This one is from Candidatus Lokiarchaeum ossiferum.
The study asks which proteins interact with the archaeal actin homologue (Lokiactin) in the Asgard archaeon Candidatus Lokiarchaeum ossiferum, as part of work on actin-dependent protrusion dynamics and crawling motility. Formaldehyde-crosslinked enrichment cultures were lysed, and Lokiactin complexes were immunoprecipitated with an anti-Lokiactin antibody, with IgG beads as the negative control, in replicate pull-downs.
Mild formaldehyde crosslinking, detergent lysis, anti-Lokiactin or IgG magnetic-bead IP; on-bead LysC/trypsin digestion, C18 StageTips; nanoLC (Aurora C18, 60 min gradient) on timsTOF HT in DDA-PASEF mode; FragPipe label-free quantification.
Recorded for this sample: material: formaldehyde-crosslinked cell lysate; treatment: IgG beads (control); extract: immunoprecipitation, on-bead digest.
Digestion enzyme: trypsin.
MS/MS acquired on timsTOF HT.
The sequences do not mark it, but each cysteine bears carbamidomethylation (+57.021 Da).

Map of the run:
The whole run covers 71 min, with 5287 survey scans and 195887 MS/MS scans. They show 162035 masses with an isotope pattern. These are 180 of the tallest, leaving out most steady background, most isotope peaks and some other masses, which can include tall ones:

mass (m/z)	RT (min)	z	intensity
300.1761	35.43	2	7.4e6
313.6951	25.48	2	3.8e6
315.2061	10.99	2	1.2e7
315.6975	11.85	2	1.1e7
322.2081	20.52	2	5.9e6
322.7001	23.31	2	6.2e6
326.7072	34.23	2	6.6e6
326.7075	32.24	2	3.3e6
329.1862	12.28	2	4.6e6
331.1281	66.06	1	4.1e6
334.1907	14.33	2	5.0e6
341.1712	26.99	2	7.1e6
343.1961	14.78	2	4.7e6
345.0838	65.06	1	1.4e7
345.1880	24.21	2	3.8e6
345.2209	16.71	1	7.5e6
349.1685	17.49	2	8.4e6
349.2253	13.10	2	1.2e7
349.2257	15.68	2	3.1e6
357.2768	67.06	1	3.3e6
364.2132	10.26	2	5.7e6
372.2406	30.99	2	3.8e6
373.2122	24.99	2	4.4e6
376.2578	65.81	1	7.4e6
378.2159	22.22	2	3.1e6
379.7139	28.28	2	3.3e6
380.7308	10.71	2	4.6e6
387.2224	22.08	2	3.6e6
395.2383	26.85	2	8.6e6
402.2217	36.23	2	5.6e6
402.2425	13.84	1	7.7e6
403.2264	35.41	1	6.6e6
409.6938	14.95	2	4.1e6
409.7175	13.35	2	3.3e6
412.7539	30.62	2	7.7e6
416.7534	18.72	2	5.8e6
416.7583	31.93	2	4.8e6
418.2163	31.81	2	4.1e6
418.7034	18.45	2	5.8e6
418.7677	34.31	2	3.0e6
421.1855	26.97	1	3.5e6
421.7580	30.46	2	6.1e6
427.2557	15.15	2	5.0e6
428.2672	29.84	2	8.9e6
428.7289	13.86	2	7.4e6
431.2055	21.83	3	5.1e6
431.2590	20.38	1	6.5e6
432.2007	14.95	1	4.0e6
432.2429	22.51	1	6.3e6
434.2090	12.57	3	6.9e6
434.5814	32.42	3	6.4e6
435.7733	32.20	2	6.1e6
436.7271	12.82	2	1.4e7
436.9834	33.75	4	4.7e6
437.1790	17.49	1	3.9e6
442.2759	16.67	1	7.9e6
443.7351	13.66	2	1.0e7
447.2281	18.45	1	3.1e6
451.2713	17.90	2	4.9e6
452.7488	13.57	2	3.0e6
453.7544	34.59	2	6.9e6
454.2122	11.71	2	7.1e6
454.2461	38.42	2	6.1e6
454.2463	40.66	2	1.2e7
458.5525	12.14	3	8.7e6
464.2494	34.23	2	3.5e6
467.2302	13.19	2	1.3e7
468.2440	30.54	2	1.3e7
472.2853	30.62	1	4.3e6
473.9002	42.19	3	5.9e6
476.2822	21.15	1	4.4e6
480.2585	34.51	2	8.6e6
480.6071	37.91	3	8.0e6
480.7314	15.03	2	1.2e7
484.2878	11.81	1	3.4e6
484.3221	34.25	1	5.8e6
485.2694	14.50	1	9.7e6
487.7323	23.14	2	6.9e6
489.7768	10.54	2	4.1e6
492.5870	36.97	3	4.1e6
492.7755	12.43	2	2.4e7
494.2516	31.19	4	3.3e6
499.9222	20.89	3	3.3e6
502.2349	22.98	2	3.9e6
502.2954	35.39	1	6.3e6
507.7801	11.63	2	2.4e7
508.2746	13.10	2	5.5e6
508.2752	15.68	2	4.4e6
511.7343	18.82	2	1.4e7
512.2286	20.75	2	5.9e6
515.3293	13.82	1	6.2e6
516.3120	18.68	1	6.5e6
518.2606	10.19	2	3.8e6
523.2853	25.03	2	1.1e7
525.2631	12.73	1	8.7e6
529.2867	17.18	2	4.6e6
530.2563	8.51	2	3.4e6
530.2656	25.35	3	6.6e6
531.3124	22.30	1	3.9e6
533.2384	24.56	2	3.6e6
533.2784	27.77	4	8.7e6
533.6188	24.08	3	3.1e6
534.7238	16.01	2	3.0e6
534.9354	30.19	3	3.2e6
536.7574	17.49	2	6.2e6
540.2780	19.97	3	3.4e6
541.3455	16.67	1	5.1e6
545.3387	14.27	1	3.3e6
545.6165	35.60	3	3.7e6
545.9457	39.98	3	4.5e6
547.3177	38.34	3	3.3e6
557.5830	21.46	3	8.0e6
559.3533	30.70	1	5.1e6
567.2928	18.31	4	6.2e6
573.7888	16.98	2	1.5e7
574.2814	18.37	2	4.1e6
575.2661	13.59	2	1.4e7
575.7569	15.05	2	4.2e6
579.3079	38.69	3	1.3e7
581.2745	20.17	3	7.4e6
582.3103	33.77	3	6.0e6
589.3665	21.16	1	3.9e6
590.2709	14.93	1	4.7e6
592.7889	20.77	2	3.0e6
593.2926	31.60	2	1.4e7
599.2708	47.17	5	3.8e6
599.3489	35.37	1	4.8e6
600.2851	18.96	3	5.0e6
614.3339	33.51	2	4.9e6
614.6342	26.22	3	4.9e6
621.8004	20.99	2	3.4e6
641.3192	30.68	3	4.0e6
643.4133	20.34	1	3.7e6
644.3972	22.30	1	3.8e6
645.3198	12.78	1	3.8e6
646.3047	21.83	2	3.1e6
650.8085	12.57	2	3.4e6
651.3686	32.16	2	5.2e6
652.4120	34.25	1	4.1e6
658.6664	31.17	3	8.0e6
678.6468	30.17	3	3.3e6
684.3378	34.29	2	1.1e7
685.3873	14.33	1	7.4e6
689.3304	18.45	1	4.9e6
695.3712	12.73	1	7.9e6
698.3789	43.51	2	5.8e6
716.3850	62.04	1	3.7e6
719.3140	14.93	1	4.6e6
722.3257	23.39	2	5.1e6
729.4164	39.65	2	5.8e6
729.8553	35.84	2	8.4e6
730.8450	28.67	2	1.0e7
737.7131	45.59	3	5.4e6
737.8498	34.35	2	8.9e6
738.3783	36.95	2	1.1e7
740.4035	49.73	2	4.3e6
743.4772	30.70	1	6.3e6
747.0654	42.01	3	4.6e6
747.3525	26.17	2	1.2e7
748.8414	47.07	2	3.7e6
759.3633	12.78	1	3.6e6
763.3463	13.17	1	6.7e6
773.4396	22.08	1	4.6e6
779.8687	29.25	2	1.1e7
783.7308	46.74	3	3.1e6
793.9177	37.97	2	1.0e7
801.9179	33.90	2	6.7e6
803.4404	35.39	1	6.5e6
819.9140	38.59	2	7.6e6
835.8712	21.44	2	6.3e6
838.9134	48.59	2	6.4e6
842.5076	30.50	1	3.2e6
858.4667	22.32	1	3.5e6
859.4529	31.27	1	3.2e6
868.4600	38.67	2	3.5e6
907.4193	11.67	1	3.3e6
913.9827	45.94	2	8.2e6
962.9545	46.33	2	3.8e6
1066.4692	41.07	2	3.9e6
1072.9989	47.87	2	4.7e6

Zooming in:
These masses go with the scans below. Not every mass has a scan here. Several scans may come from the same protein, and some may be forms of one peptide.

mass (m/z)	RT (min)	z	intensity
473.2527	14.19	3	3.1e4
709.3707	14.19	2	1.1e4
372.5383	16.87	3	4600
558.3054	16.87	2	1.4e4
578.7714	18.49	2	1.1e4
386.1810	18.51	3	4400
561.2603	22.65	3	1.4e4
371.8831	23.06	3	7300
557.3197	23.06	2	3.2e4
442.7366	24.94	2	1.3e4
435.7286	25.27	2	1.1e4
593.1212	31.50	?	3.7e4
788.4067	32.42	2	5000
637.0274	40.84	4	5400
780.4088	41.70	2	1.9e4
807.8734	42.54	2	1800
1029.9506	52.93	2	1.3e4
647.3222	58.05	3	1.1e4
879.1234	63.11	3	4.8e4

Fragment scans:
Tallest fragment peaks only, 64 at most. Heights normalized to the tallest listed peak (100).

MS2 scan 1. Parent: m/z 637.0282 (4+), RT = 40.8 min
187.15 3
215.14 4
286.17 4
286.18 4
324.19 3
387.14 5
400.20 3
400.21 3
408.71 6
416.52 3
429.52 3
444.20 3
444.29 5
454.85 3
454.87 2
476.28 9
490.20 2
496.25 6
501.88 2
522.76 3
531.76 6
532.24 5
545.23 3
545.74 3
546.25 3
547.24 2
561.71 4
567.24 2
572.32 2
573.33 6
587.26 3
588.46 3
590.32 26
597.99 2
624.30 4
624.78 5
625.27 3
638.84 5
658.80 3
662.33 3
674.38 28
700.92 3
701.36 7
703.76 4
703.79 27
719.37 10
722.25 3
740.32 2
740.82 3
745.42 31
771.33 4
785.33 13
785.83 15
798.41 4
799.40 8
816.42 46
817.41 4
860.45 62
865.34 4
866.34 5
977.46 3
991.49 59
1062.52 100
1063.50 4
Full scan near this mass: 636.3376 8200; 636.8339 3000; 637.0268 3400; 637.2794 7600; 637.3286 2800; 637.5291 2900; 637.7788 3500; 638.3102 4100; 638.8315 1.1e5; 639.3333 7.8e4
Peptide call: TGKPTCHFCWMYCPENTVTR (0.90)
What each peak is:
816.42,y7
703.79,b11++
590.32,y5
785.83,b12++ iso1
785.33,b12++
719.37,y6
476.28,y4
701.36,y6-H2O
408.71,y7++
387.14,CPE internal
798.41,y7-H2O
865.34,b13++
545.74,b9++ iso1
400.20,y7-NH3++
545.23,b9++
572.32,y5-H2O

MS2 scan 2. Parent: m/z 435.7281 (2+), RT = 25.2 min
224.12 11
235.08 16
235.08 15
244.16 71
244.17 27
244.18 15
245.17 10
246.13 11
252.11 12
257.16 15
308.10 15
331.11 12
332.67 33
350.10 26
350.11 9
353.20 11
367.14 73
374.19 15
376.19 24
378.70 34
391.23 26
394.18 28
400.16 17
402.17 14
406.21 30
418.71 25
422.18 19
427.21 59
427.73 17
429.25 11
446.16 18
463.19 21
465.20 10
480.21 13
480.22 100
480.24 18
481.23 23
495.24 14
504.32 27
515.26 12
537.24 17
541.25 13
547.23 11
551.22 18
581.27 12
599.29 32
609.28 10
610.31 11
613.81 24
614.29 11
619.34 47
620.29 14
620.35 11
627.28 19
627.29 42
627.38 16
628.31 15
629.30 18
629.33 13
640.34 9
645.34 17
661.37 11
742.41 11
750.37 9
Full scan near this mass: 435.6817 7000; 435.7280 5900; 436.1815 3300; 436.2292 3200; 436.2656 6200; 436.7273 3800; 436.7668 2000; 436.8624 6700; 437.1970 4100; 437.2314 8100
Peptide call: NHDLFPK (0.99)
What each peak is:
480.22,b4
367.14,b3
427.21,parent-NH3++
619.34,y5
627.29,b5
378.70,y6++
599.29,a5
504.32,y4
463.19,b4-NH3
235.08,b2-NH3
609.28,b5-H2O
350.11,b3-NH3

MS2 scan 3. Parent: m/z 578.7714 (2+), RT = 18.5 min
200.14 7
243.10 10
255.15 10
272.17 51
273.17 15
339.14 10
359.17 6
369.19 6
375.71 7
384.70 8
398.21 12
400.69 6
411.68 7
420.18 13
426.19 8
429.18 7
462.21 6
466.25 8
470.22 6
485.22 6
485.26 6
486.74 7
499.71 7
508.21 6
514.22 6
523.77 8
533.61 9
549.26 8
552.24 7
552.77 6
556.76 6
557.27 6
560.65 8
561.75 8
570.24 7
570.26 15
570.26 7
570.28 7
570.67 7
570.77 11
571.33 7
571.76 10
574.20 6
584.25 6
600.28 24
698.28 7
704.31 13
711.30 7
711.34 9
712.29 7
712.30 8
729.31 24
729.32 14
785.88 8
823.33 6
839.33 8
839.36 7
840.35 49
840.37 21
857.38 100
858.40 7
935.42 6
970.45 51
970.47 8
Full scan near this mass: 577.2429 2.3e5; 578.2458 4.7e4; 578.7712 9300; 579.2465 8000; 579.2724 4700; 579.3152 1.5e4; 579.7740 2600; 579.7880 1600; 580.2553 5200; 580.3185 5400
Peptide call: WLQEDSNHK (0.99)
What each peak is:
857.38,y7
272.17,a2
970.45,y8
840.35,y7-NH3
729.31,y6
600.28,y5
570.26,parent-NH3++
420.18,y7-H2O++
398.21,y3
339.14,SNH internal
429.18,y7++
711.30,y6-H2O
839.36,y7-H2O
712.29,y6-NH3
485.26,y4
557.27,b4

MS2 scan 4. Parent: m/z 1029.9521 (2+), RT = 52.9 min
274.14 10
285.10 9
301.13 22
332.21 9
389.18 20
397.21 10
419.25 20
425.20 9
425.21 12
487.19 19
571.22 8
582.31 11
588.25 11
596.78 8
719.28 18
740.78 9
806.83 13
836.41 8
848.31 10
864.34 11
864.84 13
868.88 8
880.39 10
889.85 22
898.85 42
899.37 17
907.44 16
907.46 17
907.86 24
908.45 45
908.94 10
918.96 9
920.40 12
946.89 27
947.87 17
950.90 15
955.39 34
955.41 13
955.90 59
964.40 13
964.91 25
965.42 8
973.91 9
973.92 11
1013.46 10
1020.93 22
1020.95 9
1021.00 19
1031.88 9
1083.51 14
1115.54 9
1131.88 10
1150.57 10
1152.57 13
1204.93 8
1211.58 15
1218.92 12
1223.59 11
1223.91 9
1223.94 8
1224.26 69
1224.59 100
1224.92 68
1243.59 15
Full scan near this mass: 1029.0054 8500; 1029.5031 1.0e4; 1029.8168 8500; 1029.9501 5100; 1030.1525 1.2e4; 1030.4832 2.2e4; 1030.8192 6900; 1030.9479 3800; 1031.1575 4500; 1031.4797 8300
Peptide call: NWGETMEQYHNSYSSLL (0.99)
What each peak is:
955.90,b16-NH3++
898.85,b15-H2O++
955.39,b16-H2O++
964.91,b16++ iso1
907.86,b15++
1020.93,parent-H2O++
301.13,b2
419.25,y4
487.19,b4
719.28,b6
1211.58,y10
1083.51,y9
964.40,b16++
864.84,b14++ iso1
864.34,b14++
588.25,b5
582.31,y5
848.31,b7
571.22,b5-NH3

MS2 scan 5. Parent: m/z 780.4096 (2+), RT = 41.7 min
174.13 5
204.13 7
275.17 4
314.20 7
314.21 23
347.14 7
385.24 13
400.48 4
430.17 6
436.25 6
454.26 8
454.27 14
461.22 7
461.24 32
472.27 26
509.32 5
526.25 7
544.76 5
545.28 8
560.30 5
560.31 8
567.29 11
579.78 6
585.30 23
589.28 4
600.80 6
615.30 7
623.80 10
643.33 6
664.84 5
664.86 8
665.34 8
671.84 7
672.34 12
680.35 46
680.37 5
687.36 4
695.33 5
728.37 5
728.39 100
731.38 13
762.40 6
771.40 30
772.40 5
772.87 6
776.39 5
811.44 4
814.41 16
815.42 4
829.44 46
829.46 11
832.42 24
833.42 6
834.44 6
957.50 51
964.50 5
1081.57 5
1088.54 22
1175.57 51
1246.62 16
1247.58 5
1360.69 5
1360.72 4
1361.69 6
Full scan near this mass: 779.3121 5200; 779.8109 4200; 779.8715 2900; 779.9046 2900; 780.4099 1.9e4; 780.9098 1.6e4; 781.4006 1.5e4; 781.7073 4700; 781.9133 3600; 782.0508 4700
Peptide call: SILASMQTPAVGEAGK (0.99)
What each peak is:
728.39,y8
957.50,y10
1175.57,y12
829.44,y9
680.35,y14++
461.24,y5
771.40,parent-H2O++
472.27,b5
832.42,b8
585.30,b6-H2O
314.21,b3
1088.54,y11
814.41,b8-H2O
1246.62,y13
454.27,b5-H2O
731.38,b7
385.24,b4
623.80,y13++
347.14,SMQ internal
615.30,y13-NH3++
671.84,y14-NH3++
579.78,y12-NH3++
560.30,y6
1081.57,b11-H2O
544.76,y11++
728.37,y15-NH3++
811.44,y9-H2O
275.17,y3

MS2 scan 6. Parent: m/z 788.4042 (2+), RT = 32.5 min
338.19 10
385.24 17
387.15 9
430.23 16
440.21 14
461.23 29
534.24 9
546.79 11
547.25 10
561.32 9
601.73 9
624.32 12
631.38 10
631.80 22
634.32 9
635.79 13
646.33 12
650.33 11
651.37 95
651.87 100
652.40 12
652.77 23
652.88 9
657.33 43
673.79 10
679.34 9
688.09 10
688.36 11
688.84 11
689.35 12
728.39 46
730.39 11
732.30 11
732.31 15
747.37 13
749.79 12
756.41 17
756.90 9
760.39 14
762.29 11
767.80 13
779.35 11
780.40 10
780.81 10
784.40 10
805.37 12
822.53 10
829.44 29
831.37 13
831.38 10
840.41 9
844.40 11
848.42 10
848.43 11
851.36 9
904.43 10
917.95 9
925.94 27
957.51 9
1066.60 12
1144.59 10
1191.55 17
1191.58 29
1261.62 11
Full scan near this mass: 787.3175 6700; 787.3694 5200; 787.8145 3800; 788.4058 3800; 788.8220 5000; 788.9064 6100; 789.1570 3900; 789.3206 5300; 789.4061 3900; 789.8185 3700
Compared with scan 5, the neutral mass is about 15.99 Da heavier. Shared peaks include scan 5's b4, y5, y8, y9 and y10. Moved by the same mass, divided by the ion's charge: scan 5's b7 to 747.37, b8 to 848.42, y12 to 1191.58, y13++ to 631.80, y14++ to 688.36.
Peptide call: SILASM(ox)QTPAVGEAGK (0.90)
What each peak is:
728.39,y8
829.44,y9
1191.58,y12
461.23,y5
631.80,y13++
756.41,parent-CH4SO++
385.24,b4
747.37,b7
688.36,y14++
831.38,b8-NH3
848.42,b8
679.34,y14-H2O++
957.51,y10

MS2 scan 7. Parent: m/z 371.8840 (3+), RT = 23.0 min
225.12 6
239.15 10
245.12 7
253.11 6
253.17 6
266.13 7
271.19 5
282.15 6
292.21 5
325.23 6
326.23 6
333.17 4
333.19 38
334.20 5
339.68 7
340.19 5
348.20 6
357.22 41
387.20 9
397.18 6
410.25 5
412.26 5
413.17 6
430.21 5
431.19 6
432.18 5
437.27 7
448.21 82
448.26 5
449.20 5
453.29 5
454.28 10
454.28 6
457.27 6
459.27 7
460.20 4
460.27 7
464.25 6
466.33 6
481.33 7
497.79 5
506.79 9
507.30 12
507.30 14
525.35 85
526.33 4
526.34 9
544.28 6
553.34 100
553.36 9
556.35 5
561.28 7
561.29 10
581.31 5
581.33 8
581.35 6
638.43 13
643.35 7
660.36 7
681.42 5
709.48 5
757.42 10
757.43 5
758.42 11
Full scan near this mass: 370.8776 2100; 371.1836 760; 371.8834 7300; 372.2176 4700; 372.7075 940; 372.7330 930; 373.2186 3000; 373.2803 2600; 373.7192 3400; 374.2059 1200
Peptide call: TVRPVIDASR (0.99)
What each peak is:
553.34,b5
448.21,y4
357.22,b3
333.19,y3
454.28,b4
561.29,y5
757.42,y7
506.79,y9++
660.36,y6
643.35,y6-NH3
457.27,y8++
431.19,y4-NH3
544.28,y5-NH3
340.19,b3-NH3
430.21,y4-H2O
497.79,y9-H2O++
448.26,y8-H2O++

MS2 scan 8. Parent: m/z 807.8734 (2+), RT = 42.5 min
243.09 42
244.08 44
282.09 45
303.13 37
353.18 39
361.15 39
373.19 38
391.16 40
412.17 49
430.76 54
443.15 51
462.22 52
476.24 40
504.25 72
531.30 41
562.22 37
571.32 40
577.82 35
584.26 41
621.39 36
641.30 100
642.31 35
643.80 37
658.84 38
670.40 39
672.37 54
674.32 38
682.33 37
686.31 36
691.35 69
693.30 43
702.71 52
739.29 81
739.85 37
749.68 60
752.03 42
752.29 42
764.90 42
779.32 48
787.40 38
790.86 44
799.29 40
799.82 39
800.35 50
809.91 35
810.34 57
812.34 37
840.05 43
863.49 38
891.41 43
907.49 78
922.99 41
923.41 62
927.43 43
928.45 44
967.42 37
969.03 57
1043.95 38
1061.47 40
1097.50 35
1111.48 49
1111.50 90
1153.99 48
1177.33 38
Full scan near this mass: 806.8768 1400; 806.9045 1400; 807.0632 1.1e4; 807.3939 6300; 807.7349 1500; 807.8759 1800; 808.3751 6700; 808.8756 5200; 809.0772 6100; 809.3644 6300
Peptide call: DQFITSIACDTTDK (0.90)
What each peak is:
1111.50,y10
739.29,y6
504.25,b4
923.41,y8
810.34,y7
462.22,y8++
391.16,b3
674.32,b6-H2O
787.40,b7-H2O

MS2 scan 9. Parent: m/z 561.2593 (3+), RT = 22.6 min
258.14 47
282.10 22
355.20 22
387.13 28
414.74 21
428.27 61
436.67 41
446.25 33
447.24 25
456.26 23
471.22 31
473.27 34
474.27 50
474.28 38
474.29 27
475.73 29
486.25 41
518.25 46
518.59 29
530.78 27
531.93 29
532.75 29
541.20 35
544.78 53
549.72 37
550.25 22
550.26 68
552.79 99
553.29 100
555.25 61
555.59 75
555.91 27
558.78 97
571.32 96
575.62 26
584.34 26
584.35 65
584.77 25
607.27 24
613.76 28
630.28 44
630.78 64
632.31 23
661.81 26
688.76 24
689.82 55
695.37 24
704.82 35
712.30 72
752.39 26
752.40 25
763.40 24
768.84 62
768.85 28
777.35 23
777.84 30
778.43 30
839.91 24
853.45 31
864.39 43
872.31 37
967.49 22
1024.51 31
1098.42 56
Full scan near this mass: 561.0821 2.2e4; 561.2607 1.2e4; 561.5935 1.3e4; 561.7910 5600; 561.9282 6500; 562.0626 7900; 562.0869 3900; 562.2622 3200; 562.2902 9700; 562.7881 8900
Peptide call: ERGIKPECECFEK (0.99)
What each peak is:
555.59,parent-NH3+++
712.30,y5
550.26,b9++
584.35,b5
630.78,b10++ iso1
555.25,parent-H2O+++
1098.42,y8
689.82,y11-H2O++
258.14,y2-H2O
518.25,y12+++
630.28,b10++
436.67,y6++
549.72,y8++
872.31,y6
541.20,y8-NH3++
387.13,PEC internal
613.76,y9++
456.26,b4
355.20,KPE internal

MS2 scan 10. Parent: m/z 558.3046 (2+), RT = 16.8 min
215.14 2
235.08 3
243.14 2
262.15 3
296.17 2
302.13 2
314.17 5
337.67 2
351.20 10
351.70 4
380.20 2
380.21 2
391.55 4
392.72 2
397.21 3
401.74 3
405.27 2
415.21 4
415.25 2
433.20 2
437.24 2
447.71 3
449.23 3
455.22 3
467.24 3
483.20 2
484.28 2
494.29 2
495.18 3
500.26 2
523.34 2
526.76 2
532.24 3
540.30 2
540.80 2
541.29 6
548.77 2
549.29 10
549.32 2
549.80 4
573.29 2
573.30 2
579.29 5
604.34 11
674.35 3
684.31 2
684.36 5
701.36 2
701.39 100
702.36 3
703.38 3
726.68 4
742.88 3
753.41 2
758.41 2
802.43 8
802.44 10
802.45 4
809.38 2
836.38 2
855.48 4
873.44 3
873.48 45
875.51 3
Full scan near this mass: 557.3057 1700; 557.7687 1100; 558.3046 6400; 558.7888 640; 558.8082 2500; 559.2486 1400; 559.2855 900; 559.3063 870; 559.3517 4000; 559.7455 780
Peptide call: EIATPAETRK (0.90)
What each peak is:
701.39,y6
873.48,y8
604.34,y5
351.20,y6++
802.44,y7
549.29,parent-H2O++
684.36,y6-NH3
314.17,b3
549.80,parent-NH3++
415.21,b4
855.48,y8-H2O
397.21,b4-H2O
215.14,a2
392.72,y7-H2O++
437.24,y8++
243.14,b2

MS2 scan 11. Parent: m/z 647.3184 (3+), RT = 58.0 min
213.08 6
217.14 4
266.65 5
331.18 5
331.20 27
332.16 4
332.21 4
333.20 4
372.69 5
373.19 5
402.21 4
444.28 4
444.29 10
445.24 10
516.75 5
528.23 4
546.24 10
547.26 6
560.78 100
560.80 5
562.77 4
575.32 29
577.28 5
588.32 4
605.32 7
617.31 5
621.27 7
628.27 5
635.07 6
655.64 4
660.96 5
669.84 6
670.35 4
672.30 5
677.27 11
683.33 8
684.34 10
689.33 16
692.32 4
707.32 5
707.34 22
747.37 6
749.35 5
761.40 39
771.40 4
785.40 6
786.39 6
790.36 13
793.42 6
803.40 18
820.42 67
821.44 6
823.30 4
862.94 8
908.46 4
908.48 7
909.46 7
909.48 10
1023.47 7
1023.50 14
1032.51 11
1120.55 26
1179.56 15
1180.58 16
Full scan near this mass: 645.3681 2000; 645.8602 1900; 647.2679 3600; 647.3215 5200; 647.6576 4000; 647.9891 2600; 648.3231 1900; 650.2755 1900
Peptide call: TNKFESLPDFWMIPSK (0.99)
What each peak is:
560.78,y9++
820.42,b7
761.40,y6
575.32,y5
331.20,y3
1120.55,y9
707.34,b6
803.40,b7-NH3
689.33,b6-H2O
1179.56,b10
1023.50,y8
790.36,PDFWMI internal
1032.51,b9
677.27,PDFWM internal
546.24,PDFW internal
862.94,y14++
683.33,b11++
516.75,b9++
617.31,y10++
372.69,y6-NH3++
444.28,y4
908.46,y7

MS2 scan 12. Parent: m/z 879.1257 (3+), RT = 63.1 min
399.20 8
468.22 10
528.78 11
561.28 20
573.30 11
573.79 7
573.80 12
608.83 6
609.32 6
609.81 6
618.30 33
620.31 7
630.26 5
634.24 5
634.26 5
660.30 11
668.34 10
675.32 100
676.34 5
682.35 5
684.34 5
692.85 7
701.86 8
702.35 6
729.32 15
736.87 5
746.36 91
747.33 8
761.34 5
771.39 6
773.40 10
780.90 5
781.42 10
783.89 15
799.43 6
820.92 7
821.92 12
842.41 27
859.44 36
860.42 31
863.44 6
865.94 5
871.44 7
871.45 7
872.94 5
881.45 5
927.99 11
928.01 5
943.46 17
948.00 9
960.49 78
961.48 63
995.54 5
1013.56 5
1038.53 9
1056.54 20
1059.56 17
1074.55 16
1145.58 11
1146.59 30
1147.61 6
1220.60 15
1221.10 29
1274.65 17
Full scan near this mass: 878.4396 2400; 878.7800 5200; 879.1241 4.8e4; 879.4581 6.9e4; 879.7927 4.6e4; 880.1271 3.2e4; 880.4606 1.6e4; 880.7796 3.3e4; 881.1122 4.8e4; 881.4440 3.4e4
Peptide call: NISRSILASM(ox)QTPAVGEAGKTGSWR picked at isotope +2 (0.40)
What each peak is:
1221.10,b24-H2O++
1056.54,b21-NH3++
821.92,b16++
773.40,y7-H2O
1038.53,y20++
609.32,b11++
1147.61,y11
609.81,y12++

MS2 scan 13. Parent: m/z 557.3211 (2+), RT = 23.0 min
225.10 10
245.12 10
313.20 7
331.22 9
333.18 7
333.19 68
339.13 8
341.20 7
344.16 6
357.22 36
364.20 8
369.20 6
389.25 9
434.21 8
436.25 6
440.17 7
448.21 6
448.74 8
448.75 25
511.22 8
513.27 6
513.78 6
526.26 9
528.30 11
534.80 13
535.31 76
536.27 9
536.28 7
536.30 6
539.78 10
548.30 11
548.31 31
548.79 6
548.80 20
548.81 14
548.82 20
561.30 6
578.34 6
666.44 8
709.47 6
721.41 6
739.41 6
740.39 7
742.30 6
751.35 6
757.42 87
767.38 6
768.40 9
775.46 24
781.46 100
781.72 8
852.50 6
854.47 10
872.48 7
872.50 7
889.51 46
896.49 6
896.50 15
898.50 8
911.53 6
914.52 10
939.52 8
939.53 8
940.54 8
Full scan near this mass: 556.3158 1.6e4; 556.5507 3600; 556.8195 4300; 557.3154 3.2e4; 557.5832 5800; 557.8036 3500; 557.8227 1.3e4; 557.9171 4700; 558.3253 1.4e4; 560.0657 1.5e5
The same neutral mass as scan 7, in a different charge state and at about the same time. Shared peaks include that scan's b3, y3, y5 and y7.
Peptide call: TVRPVIDASR (0.99)
What each peak is:
781.46,b7
757.42,y7
333.19,y3
357.22,b3
548.31,parent-H2O++
448.75,y8-NH3++
548.81,parent-NH3++
245.12,y2-NH3
666.44,b6
939.52,b9
740.39,y7-NH3
561.30,y5
896.49,y8-NH3
852.50,b8
739.41,y7-H2O

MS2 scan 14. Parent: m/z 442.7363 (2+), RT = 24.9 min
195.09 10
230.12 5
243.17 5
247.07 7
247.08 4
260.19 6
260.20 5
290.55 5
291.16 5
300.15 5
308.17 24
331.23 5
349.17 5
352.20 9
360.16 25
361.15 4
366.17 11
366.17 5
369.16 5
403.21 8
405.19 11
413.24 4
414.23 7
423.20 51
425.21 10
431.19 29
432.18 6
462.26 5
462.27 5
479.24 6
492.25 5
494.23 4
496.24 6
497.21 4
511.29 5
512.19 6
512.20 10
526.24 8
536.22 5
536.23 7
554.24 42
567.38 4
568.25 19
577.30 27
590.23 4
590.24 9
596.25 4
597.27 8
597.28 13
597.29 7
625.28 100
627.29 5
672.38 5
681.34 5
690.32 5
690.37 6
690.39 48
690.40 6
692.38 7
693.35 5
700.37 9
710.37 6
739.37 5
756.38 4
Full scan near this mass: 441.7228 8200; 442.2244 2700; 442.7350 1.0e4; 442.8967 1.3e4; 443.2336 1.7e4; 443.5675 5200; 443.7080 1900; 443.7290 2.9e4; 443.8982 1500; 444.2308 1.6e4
Peptide call: GHIDMAIK (0.99)
What each peak is:
625.28,b6
423.20,b4
690.39,y6
554.24,b5
431.19,IDMA internal
577.30,y5
360.16,IDM internal
308.17,b3
597.28,a6
405.19,b4-H2O
195.09,b2
526.24,a5
536.23,b5-H2O
414.23,y7++
331.23,y3
366.17,HID internal
672.38,y6-H2O
462.27,y4
260.20,y2
243.17,y2-NH3
247.08,DM internal

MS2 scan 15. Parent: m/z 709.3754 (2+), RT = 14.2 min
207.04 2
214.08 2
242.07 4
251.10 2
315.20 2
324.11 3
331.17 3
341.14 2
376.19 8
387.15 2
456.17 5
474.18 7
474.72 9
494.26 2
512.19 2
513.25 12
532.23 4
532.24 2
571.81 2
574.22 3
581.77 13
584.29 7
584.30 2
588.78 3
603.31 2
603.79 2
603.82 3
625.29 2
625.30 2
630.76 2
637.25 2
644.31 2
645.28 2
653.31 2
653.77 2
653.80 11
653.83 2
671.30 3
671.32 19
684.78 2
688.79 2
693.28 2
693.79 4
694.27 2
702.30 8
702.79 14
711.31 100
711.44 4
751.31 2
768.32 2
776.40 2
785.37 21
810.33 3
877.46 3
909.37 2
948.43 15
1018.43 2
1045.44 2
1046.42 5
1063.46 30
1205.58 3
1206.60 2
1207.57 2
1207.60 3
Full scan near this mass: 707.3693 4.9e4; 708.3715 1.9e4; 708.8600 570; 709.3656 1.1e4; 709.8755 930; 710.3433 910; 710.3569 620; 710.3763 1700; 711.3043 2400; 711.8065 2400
Peptide call: IVAEQTYNSHKK (0.90)
What each peak is:
877.46,y7
1205.58,y10
776.40,y6
644.31,y11-NH3++
603.31,y10++
494.26,y8-H2O++

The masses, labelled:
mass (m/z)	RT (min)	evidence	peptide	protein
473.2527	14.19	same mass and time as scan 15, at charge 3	IVAEQTYNSHKK	PD(D/E)XK endonuclease domain-containing protein (A0ABY6HSL3)
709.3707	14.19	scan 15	IVAEQTYNSHKK	PD(D/E)XK endonuclease domain-containing protein (A0ABY6HSL3)
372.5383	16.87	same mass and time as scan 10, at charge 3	EIATPAETRK	3-keto-5-aminohexanoate cleavage protein (A0ABY6HS27)
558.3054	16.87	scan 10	EIATPAETRK	3-keto-5-aminohexanoate cleavage protein (A0ABY6HS27)
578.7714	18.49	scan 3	WLQEDSNHK	PD(D/E)XK endonuclease domain-containing protein (A0ABY6HSL3)
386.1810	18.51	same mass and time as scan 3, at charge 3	WLQEDSNHK	PD(D/E)XK endonuclease domain-containing protein (A0ABY6HSL3)
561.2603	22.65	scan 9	ERGIKPECECFEK	3-keto-5-aminohexanoate cleavage protein (A0ABY6HS27)
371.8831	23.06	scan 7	TVRPVIDASR	4Fe-4S ferredoxin-type domain-containing protein (A0ABY6HR70)
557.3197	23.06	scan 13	TVRPVIDASR	4Fe-4S ferredoxin-type domain-containing protein (A0ABY6HR70)
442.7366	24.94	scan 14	GHIDMAIK	3-keto-5-aminohexanoate cleavage protein (A0ABY6HS27)
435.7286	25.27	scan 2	NHDLFPK	PD(D/E)XK endonuclease domain-containing protein (A0ABY6HSL3)
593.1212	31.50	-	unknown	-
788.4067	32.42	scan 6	SILASM(ox)QTPAVGEAGK	4Fe-4S ferredoxin-type domain-containing protein (A0ABY6HR70)
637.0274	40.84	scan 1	TGKPTCHFCWMYCPENTVTR	4Fe-4S ferredoxin-type domain-containing protein (A0ABY6HR70)
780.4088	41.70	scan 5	SILASMQTPAVGEAGK	4Fe-4S ferredoxin-type domain-containing protein (A0ABY6HR70)
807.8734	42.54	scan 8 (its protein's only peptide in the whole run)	DQFITSIACDTTDK	3-dehydrosphinganine reductase (A0ABY6I1L6) (rests on one peptide)
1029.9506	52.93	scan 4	NWGETMEQYHNSYSSLL	PD(D/E)XK endonuclease domain-containing protein (A0ABY6HSL3)
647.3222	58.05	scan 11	TNKFESLPDFWMIPSK	PD(D/E)XK endonuclease domain-containing protein (A0ABY6HSL3)
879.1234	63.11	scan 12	NISRSILASM(ox)QTPAVGEAGKTGSWR picked at isotope +2 (only a guess)	4Fe-4S ferredoxin-type domain-containing protein (A0ABY6HR70), if the peptide is right

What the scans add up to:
- Scans 1, 5, 6, 7 and 13: 3 peptides of 4Fe-4S ferredoxin-type domain-containing protein (NEF87_002290, A0ABY6HR70). These scans cover residues 17-32, 38-47 and 53-72 of its 111 residues. Scan 12 may belong here too.
- Scans 2, 3, 4, 11 and 15: 5 peptides of PD(D/E)XK endonuclease domain-containing protein (NEF87_002783, A0ABY6HSL3). These scans cover residues 84-120 and 131-154 of its 154 residues.
- Scans 9, 10 and 14: 3 peptides of 3-keto-5-aminohexanoate cleavage protein (NEF87_002601, A0ABY6HS27). These scans cover residues 136-156 and 258-267 of its 273 residues.